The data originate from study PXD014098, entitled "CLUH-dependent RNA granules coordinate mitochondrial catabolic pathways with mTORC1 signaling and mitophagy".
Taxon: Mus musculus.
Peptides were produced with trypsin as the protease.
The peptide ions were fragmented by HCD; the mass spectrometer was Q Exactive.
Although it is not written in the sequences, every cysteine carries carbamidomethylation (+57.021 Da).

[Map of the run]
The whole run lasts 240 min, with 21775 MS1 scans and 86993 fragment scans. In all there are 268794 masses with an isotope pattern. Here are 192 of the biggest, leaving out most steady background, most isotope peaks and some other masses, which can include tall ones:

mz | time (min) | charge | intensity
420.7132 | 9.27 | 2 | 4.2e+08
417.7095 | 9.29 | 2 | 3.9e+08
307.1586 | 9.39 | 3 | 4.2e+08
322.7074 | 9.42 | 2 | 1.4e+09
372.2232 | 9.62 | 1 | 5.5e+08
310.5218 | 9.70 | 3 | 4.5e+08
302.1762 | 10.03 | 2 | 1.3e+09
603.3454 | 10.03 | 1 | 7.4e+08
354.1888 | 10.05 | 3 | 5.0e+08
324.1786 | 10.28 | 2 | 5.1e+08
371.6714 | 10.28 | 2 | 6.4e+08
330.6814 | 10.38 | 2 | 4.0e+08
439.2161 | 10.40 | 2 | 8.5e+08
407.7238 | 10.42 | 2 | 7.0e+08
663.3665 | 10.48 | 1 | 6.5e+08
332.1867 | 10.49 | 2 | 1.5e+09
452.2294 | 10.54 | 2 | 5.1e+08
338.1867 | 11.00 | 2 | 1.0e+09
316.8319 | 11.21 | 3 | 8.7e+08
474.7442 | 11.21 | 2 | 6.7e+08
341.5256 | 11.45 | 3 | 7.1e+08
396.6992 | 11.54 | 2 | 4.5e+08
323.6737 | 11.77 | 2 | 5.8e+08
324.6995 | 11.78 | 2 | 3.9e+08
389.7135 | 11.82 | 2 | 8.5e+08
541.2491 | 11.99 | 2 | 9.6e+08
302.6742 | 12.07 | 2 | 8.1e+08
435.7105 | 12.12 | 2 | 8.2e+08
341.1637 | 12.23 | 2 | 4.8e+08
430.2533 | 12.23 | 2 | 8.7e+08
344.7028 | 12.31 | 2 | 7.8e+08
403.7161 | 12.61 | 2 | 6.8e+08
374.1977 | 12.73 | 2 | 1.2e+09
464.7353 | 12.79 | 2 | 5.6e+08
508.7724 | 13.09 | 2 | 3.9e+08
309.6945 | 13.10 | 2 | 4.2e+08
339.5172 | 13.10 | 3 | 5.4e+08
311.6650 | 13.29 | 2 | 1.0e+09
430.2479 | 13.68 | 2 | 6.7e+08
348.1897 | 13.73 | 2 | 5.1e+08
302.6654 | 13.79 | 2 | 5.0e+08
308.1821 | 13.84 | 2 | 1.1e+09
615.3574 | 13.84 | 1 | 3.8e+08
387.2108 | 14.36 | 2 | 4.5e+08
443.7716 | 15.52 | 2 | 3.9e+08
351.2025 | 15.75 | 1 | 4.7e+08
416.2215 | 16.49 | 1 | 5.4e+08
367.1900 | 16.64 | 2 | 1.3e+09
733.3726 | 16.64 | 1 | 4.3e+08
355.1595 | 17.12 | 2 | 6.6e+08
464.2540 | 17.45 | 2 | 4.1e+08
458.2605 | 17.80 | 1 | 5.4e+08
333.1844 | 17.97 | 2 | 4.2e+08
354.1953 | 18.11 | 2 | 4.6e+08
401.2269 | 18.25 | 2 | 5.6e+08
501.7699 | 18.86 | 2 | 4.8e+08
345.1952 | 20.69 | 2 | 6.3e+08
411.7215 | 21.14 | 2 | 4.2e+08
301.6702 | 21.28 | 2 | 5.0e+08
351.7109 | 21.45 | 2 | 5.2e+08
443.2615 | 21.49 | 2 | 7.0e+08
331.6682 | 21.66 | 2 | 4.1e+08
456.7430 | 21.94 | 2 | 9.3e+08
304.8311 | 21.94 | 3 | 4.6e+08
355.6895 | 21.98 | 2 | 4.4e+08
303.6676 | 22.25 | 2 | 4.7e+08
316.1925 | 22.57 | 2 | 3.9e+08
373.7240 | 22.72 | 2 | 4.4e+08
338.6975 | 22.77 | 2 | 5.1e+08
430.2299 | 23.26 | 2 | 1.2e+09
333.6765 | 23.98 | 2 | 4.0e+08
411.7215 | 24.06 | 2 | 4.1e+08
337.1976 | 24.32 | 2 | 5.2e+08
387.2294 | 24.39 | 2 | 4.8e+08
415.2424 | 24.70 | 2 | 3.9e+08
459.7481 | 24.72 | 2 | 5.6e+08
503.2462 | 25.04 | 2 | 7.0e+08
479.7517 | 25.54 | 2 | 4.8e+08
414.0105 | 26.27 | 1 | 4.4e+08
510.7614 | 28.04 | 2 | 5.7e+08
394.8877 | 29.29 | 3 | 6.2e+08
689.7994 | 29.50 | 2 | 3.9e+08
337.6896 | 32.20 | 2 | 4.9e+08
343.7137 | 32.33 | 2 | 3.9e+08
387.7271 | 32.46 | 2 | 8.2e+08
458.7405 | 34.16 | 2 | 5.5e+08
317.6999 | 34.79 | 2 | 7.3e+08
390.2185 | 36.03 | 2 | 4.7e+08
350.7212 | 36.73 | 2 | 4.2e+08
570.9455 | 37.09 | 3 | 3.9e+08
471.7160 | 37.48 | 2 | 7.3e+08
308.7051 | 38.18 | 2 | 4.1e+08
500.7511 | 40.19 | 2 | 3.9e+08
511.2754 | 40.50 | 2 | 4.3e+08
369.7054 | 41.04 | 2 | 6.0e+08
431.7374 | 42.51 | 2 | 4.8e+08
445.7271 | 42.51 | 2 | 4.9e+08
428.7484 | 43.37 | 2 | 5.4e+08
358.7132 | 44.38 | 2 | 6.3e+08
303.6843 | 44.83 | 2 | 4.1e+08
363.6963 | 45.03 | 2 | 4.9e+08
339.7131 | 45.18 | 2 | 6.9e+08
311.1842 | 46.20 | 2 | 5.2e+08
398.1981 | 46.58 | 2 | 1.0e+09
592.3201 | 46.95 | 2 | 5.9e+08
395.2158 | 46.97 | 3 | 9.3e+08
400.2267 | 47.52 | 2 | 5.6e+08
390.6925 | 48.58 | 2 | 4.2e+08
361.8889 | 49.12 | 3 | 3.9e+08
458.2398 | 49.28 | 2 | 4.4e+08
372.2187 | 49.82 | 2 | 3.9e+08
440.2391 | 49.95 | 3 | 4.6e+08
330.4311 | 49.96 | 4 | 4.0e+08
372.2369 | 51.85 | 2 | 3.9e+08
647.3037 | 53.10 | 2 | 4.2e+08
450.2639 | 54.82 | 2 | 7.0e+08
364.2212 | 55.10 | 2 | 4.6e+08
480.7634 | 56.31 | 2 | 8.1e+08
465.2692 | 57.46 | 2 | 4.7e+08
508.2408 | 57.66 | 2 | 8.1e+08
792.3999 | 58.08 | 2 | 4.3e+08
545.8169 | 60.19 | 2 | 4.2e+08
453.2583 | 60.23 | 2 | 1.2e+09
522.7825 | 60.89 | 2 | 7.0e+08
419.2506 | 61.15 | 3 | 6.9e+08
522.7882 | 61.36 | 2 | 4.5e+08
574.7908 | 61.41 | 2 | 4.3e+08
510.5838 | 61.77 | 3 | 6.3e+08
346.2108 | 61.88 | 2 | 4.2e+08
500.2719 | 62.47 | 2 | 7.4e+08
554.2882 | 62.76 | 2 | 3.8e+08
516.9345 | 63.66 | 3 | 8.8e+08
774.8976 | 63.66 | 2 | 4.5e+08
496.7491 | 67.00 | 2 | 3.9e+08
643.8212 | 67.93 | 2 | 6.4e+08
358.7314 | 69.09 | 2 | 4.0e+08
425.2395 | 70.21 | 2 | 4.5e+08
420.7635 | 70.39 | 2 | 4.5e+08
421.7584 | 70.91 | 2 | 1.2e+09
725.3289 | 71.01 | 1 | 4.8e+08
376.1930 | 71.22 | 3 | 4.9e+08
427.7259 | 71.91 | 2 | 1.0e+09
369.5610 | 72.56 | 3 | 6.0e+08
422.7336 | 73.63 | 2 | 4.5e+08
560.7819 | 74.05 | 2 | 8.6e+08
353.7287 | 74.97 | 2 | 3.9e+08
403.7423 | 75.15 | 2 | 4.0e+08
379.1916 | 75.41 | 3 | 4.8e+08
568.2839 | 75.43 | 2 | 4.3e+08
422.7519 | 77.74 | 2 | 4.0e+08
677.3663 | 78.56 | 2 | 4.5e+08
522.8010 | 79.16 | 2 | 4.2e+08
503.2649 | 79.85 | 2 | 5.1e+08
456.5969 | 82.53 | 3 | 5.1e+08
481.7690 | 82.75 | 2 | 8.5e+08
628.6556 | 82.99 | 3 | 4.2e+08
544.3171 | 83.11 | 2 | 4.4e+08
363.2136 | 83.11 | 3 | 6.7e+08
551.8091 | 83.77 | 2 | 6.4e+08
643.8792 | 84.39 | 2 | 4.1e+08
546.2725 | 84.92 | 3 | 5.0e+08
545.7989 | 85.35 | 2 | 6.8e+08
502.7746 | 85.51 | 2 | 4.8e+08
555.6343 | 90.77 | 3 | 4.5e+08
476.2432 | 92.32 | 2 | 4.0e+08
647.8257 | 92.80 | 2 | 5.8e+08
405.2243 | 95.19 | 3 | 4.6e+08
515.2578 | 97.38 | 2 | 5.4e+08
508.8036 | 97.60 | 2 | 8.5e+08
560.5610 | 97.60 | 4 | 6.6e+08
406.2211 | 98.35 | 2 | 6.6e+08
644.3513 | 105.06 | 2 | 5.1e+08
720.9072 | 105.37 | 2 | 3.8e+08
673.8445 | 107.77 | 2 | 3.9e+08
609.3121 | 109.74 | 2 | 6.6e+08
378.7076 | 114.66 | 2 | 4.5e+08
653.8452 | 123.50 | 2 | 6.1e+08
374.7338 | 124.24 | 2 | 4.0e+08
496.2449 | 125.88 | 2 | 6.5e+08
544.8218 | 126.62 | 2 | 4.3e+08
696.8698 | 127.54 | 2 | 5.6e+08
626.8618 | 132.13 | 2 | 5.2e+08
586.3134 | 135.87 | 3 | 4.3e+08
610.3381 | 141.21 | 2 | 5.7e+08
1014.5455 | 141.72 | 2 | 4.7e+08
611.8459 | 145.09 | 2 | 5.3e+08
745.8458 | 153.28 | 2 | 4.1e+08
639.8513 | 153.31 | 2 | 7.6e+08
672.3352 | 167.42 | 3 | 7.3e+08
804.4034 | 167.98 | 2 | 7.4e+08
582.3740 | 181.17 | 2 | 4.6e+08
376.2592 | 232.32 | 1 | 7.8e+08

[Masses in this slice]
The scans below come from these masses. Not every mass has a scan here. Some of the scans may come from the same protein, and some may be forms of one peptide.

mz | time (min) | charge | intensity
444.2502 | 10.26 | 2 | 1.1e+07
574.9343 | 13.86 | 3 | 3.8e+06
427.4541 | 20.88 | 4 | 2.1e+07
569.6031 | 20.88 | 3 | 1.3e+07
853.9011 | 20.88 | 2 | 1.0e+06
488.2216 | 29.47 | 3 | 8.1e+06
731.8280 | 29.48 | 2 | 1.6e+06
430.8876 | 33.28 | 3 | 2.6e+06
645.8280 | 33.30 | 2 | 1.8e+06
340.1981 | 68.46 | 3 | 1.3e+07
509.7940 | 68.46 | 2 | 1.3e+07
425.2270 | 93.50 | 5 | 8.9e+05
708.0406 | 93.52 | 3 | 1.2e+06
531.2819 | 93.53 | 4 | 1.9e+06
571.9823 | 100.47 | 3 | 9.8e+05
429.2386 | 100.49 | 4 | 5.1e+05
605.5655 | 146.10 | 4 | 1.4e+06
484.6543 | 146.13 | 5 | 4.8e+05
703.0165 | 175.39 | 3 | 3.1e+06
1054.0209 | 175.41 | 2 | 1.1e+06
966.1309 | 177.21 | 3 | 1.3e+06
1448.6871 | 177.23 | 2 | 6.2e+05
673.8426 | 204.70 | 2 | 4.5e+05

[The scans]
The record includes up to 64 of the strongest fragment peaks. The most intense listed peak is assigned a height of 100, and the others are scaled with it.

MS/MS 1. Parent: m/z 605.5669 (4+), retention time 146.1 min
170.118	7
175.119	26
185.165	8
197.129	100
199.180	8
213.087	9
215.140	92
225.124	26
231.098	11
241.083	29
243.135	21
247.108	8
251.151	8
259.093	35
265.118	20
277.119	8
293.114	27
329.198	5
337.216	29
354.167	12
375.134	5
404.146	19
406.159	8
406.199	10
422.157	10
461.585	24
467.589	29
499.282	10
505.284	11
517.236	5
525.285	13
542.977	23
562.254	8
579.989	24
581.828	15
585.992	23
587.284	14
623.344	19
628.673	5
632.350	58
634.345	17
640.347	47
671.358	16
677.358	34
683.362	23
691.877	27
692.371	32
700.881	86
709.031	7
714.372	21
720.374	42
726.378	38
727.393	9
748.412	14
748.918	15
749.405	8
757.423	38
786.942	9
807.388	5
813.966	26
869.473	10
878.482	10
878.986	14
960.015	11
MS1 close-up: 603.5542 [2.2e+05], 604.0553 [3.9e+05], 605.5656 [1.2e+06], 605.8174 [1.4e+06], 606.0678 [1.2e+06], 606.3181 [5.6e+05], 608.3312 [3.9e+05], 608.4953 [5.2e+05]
Peak annotations: 215.140 [a2], 700.881 [y11^2], 632.350 [y10^2], 640.347 [y15^3], 757.423 [y12^2], 726.378 [y17^3], 259.093 [internal EE], 692.371 [y11-NH3^2], 241.083 [internal EE-H2O], 337.216 [y5^2], 467.589 [y11^3], 691.877 [y11-H2O^2], 293.114 [internal EY], 813.966 [y13^2], 225.124 [b2-H2O], 175.119 [y1], 683.362 [y16^3], 542.977 [y13^3], 585.992 [y14^3], 243.135 [b2], 265.118 [internal EY-CO], 404.146 [internal EEY-H2O], 623.344 [y10-H2O^2], 748.918 [y12-H2O^2 isotope], 581.828 [y9^2], 748.412 [y12-H2O^2], 878.986 [y14^2 isotope], 525.285 [y8^2], 354.167 [b3-H2O], 960.015 [y15^2], 505.284 [y12^3], 231.098 [internal EE-CO], 869.473 [y14-H2O^2], 422.157 [internal EEY], 878.482 [y14^2], 406.199 [internal YEL], 251.151 [internal LH]
Best hit: EIEEYELLHTLNFDSVRRR - almost certain
From: Phospholipid-transporting ATPase 11C (Atp11c, Q9QZW0)

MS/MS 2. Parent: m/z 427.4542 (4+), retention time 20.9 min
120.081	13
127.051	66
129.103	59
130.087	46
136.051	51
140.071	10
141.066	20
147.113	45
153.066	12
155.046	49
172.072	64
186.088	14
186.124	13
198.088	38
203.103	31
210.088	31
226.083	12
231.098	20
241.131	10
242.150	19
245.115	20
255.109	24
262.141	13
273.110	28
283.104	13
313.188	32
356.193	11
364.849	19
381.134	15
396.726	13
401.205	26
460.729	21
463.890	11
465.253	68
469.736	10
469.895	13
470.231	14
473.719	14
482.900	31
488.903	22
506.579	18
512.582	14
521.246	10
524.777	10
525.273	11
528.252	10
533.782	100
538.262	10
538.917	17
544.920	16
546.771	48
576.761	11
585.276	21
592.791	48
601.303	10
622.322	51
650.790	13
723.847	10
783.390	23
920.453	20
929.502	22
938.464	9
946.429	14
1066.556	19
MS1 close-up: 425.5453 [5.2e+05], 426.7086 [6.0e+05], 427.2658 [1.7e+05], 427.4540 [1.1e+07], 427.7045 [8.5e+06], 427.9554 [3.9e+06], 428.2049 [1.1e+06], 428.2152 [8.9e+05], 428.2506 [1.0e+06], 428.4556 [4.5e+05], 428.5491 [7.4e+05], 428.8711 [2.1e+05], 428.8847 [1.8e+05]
Peak annotations: 533.782 [y8^2], 465.253 [y7^2], 172.072 [b2], 129.103 [y1-H2O], 155.046 [b2-NH3], 130.087 [y1-NH3], 147.113 [y1], 929.502 [y7], 488.903 [y12^3], 245.115 [y2-NH3], 1066.556 [y8], 186.088 [internal AGG], 512.582 [y13^3], 470.231 [y11^3 isotope], 396.726 [y6^2], 283.104 [b4-NH3], 120.081 [immonium F], 262.141 [y2], 469.895 [y11^3], 226.083 [b3-NH3], 525.273 [y8-NH3^2], 356.193 [y8^3], 723.847 [y12-H2O^2], 524.777 [y8-H2O^2]
Best hit: GNAGGM[+15.9949]HHHRINFDK - almost certain
From: Large ribosomal subunit protein uL15 (Rpl27a, P14115)

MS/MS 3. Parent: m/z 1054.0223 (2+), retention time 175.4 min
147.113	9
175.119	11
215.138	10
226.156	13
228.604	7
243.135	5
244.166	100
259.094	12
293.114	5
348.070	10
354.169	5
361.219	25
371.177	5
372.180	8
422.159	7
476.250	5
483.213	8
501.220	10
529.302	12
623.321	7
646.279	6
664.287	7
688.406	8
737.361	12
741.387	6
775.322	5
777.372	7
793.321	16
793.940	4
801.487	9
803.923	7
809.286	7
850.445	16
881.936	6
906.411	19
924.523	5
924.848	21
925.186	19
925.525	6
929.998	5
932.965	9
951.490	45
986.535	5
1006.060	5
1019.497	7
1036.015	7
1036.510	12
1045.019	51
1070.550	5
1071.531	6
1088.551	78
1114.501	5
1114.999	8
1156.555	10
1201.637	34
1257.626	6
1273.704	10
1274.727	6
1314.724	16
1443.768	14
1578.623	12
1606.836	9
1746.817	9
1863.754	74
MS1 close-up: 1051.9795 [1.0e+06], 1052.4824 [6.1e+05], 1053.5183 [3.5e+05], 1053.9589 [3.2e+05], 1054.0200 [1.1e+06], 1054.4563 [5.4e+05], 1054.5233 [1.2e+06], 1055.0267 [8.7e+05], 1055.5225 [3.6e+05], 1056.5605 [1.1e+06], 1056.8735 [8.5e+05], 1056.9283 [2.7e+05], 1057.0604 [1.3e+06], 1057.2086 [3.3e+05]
Relative to scan 1, the neutral mass is about 312.21 Da lighter. Recurring here: that scan's b2 and y1. Shifted by that mass, divided by the ion's charge: that scan's y15^2 to 803.923 (y13^2 here).
Peak annotations: 1088.551 [y9], 1045.019 [prec-H2O^2], 951.490 [y8], 1201.637 [y10], 361.219 [y3], 906.411 [b7], 1314.724 [y11], 850.445 [y7], 793.321 [b6], 1443.768 [y12], 737.361 [y6], 259.094 [internal EE], 175.119 [y1], 501.220 [b4], 1156.555 [b9], 215.138 [a2], 1606.836 [y13], 1746.817 [b14], 932.965 [y15^2], 483.213 [b4-H2O], 372.180 [b3], 1019.497 [b8], 803.923 [y13^2], 422.159 [internal EEY], 623.321 [y5], 664.287 [b5], 1071.531 [y9-NH3], 646.279 [b5-H2O], 243.135 [b2], 1070.550 [y9-H2O], 354.169 [b3-H2O], 476.250 [y4], 775.322 [b6-H2O], 293.114 [internal EY]
Best hit: EIEEYELLHTLNFDSVR - almost certain
From: Phospholipid-transporting ATPase 11C (Atp11c, Q9QZW0)

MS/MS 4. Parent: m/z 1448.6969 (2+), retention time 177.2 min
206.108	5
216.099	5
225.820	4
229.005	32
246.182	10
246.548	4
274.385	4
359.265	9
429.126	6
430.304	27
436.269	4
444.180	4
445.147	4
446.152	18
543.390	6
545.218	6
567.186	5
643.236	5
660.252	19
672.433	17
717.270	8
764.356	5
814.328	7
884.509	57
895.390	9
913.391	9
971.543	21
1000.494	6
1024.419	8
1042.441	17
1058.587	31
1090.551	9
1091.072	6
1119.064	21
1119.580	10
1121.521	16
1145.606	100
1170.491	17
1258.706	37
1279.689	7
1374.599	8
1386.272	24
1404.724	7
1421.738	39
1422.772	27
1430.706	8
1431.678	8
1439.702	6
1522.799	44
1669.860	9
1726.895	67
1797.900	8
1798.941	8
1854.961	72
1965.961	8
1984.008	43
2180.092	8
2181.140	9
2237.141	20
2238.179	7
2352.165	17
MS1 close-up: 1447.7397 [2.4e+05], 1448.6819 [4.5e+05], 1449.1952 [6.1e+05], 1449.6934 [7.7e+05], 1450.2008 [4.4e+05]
Peak annotations: 1145.606 [y11], 1854.961 [y18], 1726.895 [y16], 884.509 [y8], 1522.799 [y14], 1984.008 [y19], 1421.738 [y13], 1258.706 [y12], 1058.587 [y10], 430.304 [y4], 971.543 [y9], 1119.064 [y22^2], 2237.141 [y22], 660.252 [b6], 446.152 [b4], 2352.165 [y23], 1042.441 [b10], 1170.491 [b12], 672.433 [y6], 246.182 [y2], 895.390 [b9-H2O], 913.391 [b9], 1090.551 [y21^2], 359.265 [y3], 1669.860 [y15], 1965.961 [y19-H2O], 1024.419 [b10-H2O], 2180.092 [y21], 717.270 [b7], 1797.900 [y17], 1374.599 [b14], 814.328 [b8], 1404.724 [y13-NH3], 543.390 [y5], 429.126 [b4-NH3], 1439.702 [prec-H2O^2], 545.218 [b5], 216.099 [b2]
Best hit: TNDDVDGPVEGAGFTYISSSPDEIALVK - almost certain
From: Phospholipid-transporting ATPase 11C (Atp11c, Q9QZW0)

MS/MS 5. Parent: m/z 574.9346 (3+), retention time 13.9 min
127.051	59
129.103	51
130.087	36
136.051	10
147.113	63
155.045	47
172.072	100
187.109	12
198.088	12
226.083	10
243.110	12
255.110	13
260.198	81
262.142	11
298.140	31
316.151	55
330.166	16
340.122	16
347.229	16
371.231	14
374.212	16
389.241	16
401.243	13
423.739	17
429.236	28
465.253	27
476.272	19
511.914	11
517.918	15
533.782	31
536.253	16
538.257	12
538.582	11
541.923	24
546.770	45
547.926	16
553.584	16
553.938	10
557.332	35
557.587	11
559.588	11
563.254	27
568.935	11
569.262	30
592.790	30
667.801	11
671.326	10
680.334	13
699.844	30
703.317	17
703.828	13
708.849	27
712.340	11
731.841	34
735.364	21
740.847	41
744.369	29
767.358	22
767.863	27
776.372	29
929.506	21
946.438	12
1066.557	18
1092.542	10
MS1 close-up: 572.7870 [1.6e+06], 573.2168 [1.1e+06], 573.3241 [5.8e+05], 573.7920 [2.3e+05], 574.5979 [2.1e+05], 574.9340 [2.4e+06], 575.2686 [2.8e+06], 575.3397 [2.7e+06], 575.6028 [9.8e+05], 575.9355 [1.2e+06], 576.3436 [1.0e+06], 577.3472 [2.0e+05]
Relative to scan 2, the neutral mass is about 15.99 Da heavier. Shared peaks include scan 2's b2, y1, y2, y7, y7^2, y8 and y8^2. Moved by the same mass, divided by the ion's charge: that scan's y13^3 to 517.918.
Peak annotations: 172.072 [b2], 147.113 [y1], 129.103 [y1-H2O], 155.045 [b2-NH3], 740.847 [y12^2], 130.087 [y1-NH3], 731.841 [y12-H2O^2], 533.782 [y8^2], 569.262 [prec-NH3^3], 744.369 [y13-CH4SO^2], 776.372 [y13^2], 767.863 [y13-NH3^2], 465.253 [y7^2], 708.849 [y12-CH4SO^2], 767.358 [y13-H2O^2], 929.506 [y7], 1066.557 [y8], 340.122 [b5-NH3], 517.918 [y13^3], 703.828 [y11-NH3^2], 243.110 [b3], 712.340 [y11^2], 262.142 [y2], 568.935 [prec-H2O^3], 226.083 [b3-NH3]
Best hit: GNAGGM[+15.9949]H[+15.9949]HHRINFDK - more likely than not
From: Large ribosomal subunit protein uL15 (Rpl27a, P14115), if the peptide is right

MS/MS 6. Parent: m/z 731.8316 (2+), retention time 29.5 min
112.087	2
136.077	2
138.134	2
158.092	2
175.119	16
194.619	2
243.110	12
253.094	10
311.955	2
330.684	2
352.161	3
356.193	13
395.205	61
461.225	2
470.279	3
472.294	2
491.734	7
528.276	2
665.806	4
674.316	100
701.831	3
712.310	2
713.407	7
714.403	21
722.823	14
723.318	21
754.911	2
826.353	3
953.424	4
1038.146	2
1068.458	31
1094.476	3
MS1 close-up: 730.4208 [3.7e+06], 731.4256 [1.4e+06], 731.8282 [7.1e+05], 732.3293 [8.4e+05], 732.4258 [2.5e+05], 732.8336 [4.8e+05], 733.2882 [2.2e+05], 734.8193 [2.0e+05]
Peak annotations: 674.316 [y11^2], 395.205 [y3], 1068.458 [b9], 723.318 [prec-NH3^2], 175.119 [y1], 722.823 [prec-H2O^2], 253.094 [b2], 491.734 [y8^2], 953.424 [b8], 665.806 [y11-NH3^2], 1094.476 [y9-NH3], 826.353 [y7], 352.161 [b3], 136.077 [immonium Y], 158.092 [y1-NH3], 712.310 [y6], 112.087 [immonium R-NH3]
Best hit: DHVERNAMDGYR - almost certain
From: Phospholipid-transporting ATPase 11C (Atp11c, Q9QZW0)

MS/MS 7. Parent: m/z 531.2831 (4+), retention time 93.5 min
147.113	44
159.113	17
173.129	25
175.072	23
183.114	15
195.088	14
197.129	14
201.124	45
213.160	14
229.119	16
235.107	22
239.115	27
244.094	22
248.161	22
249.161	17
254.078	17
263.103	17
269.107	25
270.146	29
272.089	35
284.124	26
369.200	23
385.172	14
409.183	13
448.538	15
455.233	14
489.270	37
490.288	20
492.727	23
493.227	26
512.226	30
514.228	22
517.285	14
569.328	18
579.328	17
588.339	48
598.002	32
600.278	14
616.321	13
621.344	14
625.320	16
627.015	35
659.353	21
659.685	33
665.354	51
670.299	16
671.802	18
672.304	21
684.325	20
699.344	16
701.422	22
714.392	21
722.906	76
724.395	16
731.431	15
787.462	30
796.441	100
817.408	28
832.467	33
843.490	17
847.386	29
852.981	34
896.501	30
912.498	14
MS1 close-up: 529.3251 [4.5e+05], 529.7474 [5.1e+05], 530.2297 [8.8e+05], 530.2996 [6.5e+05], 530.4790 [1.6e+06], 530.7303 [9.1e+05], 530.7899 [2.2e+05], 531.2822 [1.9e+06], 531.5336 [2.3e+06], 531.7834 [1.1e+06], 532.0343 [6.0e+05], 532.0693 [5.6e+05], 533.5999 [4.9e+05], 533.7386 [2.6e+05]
Peak annotations: 796.441 [y13^2], 722.906 [y12^2], 665.354 [y17^3], 147.113 [y1], 627.015 [y16^3], 852.981 [y14^2], 598.002 [y15^3], 896.501 [y15^2], 248.161 [y2], 244.094 [b3], 490.288 [y4], 731.431 [y6]
Best hit: GADSSIFPRVHSHQIELTK - almost certain
From: Phospholipid-transporting ATPase 11C (Atp11c, Q9QZW0)

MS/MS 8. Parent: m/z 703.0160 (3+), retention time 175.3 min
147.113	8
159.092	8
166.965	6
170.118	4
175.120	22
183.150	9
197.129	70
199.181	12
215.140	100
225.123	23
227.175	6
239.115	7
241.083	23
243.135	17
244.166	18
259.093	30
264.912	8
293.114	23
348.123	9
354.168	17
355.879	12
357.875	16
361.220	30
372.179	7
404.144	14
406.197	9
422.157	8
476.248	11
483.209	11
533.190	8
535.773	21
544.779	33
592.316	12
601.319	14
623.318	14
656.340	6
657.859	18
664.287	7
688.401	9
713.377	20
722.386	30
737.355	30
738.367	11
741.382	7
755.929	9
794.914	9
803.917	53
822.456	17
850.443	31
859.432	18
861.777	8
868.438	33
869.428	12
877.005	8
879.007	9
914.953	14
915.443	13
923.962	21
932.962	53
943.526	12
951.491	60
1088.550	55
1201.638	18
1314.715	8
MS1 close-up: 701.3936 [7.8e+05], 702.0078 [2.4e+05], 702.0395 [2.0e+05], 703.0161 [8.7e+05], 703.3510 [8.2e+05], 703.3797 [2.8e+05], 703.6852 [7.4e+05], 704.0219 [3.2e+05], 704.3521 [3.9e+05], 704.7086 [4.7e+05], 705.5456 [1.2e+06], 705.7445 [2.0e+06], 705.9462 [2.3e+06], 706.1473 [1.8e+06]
Same neutral mass as scan 3, at another charge and at about the same time. Recurring here: that scan's y6, y7, y8, y9, y10, y11, y13^2 and y15^2.
Peak annotations: 215.140 [a2], 951.491 [y8], 1088.550 [y9], 932.962 [y15^2], 803.917 [y13^2], 544.779 [y9^2], 868.438 [y14^2], 850.443 [y7], 259.093 [internal EE], 722.386 [y12^2], 737.355 [y6], 361.220 [y3], 293.114 [internal EY], 241.083 [internal EE-H2O], 225.123 [b2-H2O], 175.120 [y1], 535.773 [y9-H2O^2], 923.962 [y15-H2O^2], 713.377 [y12-H2O^2], 859.432 [y14-H2O^2], 1201.638 [y10], 657.859 [y11^2], 243.135 [b2], 354.168 [b3-H2O], 623.318 [y5], 404.144 [internal EEY-H2O], 601.319 [y10^2], 199.181 [internal LL-CO], 592.316 [y10-H2O^2], 483.209 [b4-H2O], 476.248 [y4], 794.914 [y13-H2O^2], 406.197 [internal YEL], 422.157 [internal EEY], 1314.715 [y11], 372.179 [b3], 239.115 [internal HT], 664.287 [b5], 227.175 [internal LL]
Best hit: EIEEYELLHTLNFDSVR - almost certain
From: Phospholipid-transporting ATPase 11C (Atp11c, Q9QZW0)

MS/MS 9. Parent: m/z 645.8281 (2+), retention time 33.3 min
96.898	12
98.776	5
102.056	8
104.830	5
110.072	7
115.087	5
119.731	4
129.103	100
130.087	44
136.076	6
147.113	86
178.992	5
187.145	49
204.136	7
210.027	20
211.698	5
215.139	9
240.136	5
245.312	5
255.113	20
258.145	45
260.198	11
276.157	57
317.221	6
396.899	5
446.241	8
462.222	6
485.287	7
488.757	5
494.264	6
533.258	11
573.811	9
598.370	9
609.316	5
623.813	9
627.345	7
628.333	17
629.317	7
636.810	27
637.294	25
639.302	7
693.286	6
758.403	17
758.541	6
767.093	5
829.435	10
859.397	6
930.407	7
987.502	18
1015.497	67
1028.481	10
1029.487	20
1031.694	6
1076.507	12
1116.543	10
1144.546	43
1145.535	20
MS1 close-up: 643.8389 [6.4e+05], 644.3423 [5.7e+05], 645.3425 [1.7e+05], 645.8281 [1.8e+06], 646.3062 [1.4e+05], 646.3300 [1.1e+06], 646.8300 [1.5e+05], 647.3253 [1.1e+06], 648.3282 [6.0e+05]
Peak annotations: 129.103 [y1-H2O], 147.113 [y1], 1015.497 [b9], 276.157 [y2], 187.145 [a2], 258.145 [y2-H2O], 130.087 [y1-NH3], 1144.546 [b10], 987.502 [a9], 758.403 [b6], 1076.507 [y9], 533.258 [y5], 829.435 [b7], 1116.543 [a10], 215.139 [b2], 598.370 [b5], 102.056 [immonium E], 485.287 [b4], 693.286 [y6], 462.222 [y4]
Best hit: TLNRLCAGEEK - almost certain
From: Phospholipid-transporting ATPase 11C (Atp11c, Q9QZW0)

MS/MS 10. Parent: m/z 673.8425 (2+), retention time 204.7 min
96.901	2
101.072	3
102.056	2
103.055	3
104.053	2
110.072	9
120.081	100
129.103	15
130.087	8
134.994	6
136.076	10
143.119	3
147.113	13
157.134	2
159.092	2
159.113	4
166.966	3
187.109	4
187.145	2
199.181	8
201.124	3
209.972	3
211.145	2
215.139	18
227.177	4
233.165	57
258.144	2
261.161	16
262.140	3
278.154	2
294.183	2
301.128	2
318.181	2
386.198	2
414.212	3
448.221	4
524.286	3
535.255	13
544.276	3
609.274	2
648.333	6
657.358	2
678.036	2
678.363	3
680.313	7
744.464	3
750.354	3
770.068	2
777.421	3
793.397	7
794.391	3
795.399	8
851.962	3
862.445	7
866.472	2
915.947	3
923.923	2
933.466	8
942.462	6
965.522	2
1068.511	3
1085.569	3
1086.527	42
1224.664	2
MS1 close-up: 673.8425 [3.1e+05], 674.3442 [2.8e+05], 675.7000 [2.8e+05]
Peak annotations: 120.081 [immonium F], 233.165 [a2], 1086.527 [y9], 261.161 [b2], 129.103 [y1-H2O], 535.255 [y4], 147.113 [y1], 795.399 [y6], 130.087 [y1-NH3], 942.462 [y7], 648.333 [y5], 448.221 [y3], 201.124 [internal IS], 1068.511 [y9-H2O], 262.140 [y2], 159.092 [immonium W], 318.181 [b3], 258.144 [internal LGS]
Best hit: FLGSFFISWDK - almost certain
From: Phospholipid-transporting ATPase 11C (Atp11c, Q9QZW0)

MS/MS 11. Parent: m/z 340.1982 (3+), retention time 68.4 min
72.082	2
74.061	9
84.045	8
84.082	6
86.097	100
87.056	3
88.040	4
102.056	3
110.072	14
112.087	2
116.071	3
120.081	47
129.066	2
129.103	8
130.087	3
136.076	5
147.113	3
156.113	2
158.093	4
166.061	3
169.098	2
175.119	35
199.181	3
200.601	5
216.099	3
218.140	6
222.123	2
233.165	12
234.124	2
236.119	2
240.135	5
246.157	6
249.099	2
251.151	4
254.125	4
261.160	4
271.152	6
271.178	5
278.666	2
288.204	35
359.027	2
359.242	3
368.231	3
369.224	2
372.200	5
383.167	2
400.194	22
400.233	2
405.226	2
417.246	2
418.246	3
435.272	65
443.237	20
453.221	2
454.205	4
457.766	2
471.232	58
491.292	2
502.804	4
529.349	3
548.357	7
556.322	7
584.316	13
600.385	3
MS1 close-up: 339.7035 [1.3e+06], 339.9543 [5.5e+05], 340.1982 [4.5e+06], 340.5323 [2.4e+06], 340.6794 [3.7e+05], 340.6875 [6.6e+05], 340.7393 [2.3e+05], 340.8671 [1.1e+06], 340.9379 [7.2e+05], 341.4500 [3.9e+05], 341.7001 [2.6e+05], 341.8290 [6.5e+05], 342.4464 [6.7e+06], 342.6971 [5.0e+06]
Peak annotations: 86.097 [immonium L/I], 435.272 [y3], 471.232 [b4], 120.081 [immonium F], 175.119 [y1], 288.204 [y2], 400.194 [b3], 443.237 [a4], 584.316 [b5], 233.165 [internal LF-CO], 84.045 [immonium E-H2O], 556.322 [a5], 548.357 [y4], 271.152 [b2], 218.140 [y3^2], 372.200 [a3], 271.178 [y2-NH3], 200.601 [b3^2], 158.093 [y1-NH3], 254.125 [b2-NH3], 454.205 [b4-NH3], 261.160 [internal LF], 102.056 [immonium E], 418.246 [y3-NH3], 87.056 [a1], 453.221 [b4-H2O], 383.167 [b3-NH3], 236.119 [b4^2], 112.087 [immonium R-NH3]
Best hit: NREALFLR - almost certain
From: Phospholipid-transporting ATPase 11C (Atp11c, Q9QZW0)

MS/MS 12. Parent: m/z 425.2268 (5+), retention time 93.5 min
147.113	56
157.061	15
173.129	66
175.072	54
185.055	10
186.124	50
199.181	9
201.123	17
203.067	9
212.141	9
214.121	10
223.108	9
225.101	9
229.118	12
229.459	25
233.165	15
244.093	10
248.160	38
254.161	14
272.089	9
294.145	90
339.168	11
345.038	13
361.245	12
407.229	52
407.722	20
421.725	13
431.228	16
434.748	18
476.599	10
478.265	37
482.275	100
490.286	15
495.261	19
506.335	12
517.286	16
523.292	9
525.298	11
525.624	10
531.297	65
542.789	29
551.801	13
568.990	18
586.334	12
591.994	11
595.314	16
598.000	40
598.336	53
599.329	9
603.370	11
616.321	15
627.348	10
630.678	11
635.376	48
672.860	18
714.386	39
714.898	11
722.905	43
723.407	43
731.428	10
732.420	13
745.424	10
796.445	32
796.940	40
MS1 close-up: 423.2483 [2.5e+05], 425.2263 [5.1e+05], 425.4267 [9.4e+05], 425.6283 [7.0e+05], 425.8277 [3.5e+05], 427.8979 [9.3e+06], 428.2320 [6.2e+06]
Same neutral mass as scan 7, in a different charge state and at about the same time. The peaks in common include scan 7's b3, y1, y2, y4, y6, y12^2, y13^2 and y15^3.
Peak annotations: 482.275 [y12^3], 531.297 [y13^3], 147.113 [y1], 598.336 [y15^3 isotope], 723.407 [y12^2 isotope], 722.905 [y12^2], 796.940 [y13^2 isotope], 598.000 [y15^3], 714.386 [y12-NH3^2], 248.160 [y2], 478.265 [y8^2], 796.445 [y13^2], 434.748 [y7^2], 568.990 [y14^3], 490.286 [y4], 361.245 [y3], 603.370 [y5], 244.093 [b3], 731.428 [y6]
Best hit: GADSSIFPRVHSHQIELTK - almost certain
From: Phospholipid-transporting ATPase 11C (Atp11c, Q9QZW0)

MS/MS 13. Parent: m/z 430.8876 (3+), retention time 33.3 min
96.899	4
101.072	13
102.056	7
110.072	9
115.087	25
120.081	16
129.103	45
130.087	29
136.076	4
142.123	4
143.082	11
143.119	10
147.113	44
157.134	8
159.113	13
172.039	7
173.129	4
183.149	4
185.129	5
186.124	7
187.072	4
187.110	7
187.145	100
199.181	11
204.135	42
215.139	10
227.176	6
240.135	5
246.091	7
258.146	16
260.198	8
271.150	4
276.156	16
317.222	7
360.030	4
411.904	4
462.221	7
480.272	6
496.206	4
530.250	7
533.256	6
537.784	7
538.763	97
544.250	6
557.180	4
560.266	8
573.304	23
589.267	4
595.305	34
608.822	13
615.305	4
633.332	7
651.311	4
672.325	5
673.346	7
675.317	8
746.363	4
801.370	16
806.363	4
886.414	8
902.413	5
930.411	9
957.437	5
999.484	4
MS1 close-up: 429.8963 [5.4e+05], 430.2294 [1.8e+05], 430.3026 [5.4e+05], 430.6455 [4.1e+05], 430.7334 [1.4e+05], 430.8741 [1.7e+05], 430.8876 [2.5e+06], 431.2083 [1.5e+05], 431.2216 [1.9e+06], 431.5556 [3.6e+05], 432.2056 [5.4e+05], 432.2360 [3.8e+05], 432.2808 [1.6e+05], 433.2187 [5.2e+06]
Same neutral mass as scan 9, in a different charge state and at about the same time. Recurring here: that scan's b2, y1, y2, y4 and y5.
Peak annotations: 187.145 [a2], 538.763 [y9^2], 129.103 [y1-H2O], 147.113 [y1], 595.305 [y10^2], 130.087 [y1-NH3], 276.156 [y2], 258.146 [y2-H2O], 215.139 [b2], 530.250 [y9-NH3^2], 102.056 [immonium E], 462.221 [y4], 533.256 [y5], 271.150 [internal NR], 187.072 [internal GE]
Best hit: TLNRLCAGEEK - almost certain
From: Phospholipid-transporting ATPase 11C (Atp11c, Q9QZW0)

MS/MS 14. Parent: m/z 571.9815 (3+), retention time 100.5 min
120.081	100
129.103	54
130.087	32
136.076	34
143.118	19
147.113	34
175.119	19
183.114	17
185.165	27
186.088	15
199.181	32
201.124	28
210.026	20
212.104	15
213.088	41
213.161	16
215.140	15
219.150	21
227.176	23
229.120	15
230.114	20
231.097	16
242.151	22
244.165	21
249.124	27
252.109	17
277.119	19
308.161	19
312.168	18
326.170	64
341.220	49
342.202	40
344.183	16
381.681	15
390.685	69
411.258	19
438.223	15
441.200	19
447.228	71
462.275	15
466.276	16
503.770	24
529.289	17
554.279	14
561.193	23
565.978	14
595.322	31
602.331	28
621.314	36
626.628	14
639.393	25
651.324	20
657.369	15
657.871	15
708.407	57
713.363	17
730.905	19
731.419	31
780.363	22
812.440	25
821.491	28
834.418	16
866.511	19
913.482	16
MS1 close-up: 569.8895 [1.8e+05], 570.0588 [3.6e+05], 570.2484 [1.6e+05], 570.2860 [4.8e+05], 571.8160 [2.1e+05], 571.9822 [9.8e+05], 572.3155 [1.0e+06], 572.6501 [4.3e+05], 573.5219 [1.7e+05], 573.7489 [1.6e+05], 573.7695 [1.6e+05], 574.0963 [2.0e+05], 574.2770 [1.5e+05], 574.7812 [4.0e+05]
Peak annotations: 447.228 [b7^2], 390.685 [b6^2], 326.170 [b5^2], 708.407 [y5], 129.103 [y1-H2O], 147.113 [y1], 136.076 [immonium Y], 130.087 [y1-NH3], 595.322 [y4], 821.491 [y6], 249.124 [b4-NH3^2], 503.770 [b8^2], 780.363 [b6], 651.324 [b5], 466.276 [y3], 438.223 [b7-H2O^2], 381.681 [b6-H2O^2], 565.978 [prec-H2O^3]
Best hit: EDRLHELLIEYRK - almost certain
From: Phospholipid-transporting ATPase 11C (Atp11c, Q9QZW0)

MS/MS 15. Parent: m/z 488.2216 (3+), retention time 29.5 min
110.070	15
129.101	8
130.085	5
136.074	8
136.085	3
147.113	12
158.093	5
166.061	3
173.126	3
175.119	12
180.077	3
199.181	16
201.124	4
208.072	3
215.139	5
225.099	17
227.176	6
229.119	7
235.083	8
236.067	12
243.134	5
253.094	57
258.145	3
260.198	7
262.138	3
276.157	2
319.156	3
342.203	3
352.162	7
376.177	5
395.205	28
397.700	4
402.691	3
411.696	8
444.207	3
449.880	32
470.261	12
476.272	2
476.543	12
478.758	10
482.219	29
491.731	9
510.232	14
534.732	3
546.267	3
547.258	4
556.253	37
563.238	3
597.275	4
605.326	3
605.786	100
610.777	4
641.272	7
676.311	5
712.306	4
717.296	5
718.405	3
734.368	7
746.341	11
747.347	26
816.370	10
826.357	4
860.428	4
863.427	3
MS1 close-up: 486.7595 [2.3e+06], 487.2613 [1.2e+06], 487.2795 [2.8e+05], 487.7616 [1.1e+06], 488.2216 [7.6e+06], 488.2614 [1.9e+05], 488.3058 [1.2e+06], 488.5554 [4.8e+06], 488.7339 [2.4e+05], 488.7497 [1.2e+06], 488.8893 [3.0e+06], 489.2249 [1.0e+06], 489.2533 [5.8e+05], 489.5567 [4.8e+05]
Same neutral mass as scan 6, at another charge and at about the same time. Shared peaks include scan 6's b2, b3, y1, y3, y6, y7 and y8^2.
Peak annotations: 605.786 [y10^2], 253.094 [b2], 556.253 [y9^2], 449.880 [y11^3], 482.219 [prec-H2O^3], 395.205 [y3], 225.099 [a2], 110.070 [immonium H], 510.232 [y4], 175.119 [y1], 491.731 [y8^2], 235.083 [b2-H2O], 411.696 [b7^2], 136.074 [immonium Y], 641.272 [y5], 229.119 [internal VE], 352.162 [b3], 376.177 [b6^2], 158.093 [y1-NH3], 201.124 [internal VE-CO], 597.275 [y10-NH3^2], 826.357 [y7], 712.306 [y6], 534.732 [b9^2], 319.156 [b5^2], 402.691 [b7-H2O^2], 563.238 [b10^2]
Best hit: DHVERNAMDGYR - almost certain
From: Phospholipid-transporting ATPase 11C (Atp11c, Q9QZW0)

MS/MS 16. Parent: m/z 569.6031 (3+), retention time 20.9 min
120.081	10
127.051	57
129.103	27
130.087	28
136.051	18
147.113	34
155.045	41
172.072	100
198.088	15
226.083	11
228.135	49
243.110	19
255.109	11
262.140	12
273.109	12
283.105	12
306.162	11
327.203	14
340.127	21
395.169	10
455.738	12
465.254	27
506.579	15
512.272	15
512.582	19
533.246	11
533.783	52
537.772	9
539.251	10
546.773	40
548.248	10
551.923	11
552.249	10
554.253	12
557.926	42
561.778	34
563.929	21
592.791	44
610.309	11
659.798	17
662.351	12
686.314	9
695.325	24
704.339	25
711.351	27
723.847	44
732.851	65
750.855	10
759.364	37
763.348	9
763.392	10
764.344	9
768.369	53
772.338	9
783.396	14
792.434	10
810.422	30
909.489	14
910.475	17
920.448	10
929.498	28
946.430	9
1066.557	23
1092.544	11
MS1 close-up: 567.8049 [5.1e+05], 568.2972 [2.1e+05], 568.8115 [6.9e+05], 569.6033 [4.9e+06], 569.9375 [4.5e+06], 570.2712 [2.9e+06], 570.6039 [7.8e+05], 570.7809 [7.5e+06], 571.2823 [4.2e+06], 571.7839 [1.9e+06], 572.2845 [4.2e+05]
The same neutral mass as scan 2, at another charge and at about the same time. Shared peaks include that scan's b2, y1, y2, y7, y7^2, y8, y8^2 and y13^3.
Peak annotations: 172.072 [b2], 732.851 [y12^2], 768.369 [y13^2], 533.783 [y8^2], 228.135 [internal IN], 723.847 [y12-H2O^2], 155.045 [b2-NH3], 759.364 [y13-H2O^2], 147.113 [y1], 130.087 [y1-NH3], 929.498 [y7], 465.254 [y7^2], 129.103 [y1-H2O], 704.339 [y11^2], 1066.557 [y8], 340.127 [b5-NH3], 563.929 [prec-NH3^3], 243.110 [b3], 512.582 [y13^3], 262.140 [y2], 283.105 [b4-NH3], 226.083 [b3-NH3], 120.081 [immonium F], 792.434 [y6], 772.338 [b14-NH3^2]
Best hit: GNAGGM[+15.9949]HHHRINFDK - almost certain
From: Large ribosomal subunit protein uL15 (Rpl27a, P14115)

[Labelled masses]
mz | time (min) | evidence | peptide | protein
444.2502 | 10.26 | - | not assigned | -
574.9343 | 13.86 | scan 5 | GNAGGM[+15.9949]H[+15.9949]HHRINFDK (uncertain) | Rpl27a, if the peptide is right
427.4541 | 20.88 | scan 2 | GNAGGM[+15.9949]HHHRINFDK | Rpl27a
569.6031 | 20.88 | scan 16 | GNAGGM[+15.9949]HHHRINFDK | Rpl27a
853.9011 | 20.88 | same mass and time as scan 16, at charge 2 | GNAGGM[+15.9949]HHHRINFDK | Rpl27a
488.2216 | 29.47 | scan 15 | DHVERNAMDGYR | Atp11c
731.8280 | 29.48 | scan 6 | DHVERNAMDGYR | Atp11c
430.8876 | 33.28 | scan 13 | TLNRLCAGEEK | Atp11c
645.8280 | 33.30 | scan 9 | TLNRLCAGEEK | Atp11c
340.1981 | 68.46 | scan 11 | NREALFLR | Atp11c
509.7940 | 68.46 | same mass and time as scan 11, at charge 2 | NREALFLR | Atp11c
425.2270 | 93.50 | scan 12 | GADSSIFPRVHSHQIELTK | Atp11c
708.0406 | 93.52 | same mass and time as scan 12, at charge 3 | GADSSIFPRVHSHQIELTK | Atp11c
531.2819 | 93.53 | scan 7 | GADSSIFPRVHSHQIELTK | Atp11c
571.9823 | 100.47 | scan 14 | EDRLHELLIEYRK | Atp11c
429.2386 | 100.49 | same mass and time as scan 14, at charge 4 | EDRLHELLIEYRK | Atp11c
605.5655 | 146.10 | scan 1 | EIEEYELLHTLNFDSVRRR | Atp11c
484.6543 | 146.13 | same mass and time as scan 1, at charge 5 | EIEEYELLHTLNFDSVRRR | Atp11c
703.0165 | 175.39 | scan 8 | EIEEYELLHTLNFDSVR | Atp11c
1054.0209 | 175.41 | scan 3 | EIEEYELLHTLNFDSVR | Atp11c
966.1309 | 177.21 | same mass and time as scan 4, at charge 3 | TNDDVDGPVEGAGFTYISSSPDEIALVK | Atp11c
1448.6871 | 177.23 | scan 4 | TNDDVDGPVEGAGFTYISSSPDEIALVK | Atp11c
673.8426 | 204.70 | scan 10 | FLGSFFISWDK | Atp11c

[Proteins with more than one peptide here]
- Scans 1, 3, 4, 6, 7, 8, 9, 10, 11, 12, 13, 14 and 15: 9 peptides of Phospholipid-transporting ATPase 11C (Atp11c, Q9QZW0). These scans cover residues 5-15, 368-378, 457-464, 476-503, 528-546, 564-594 and 712-724 of its 1129 residues.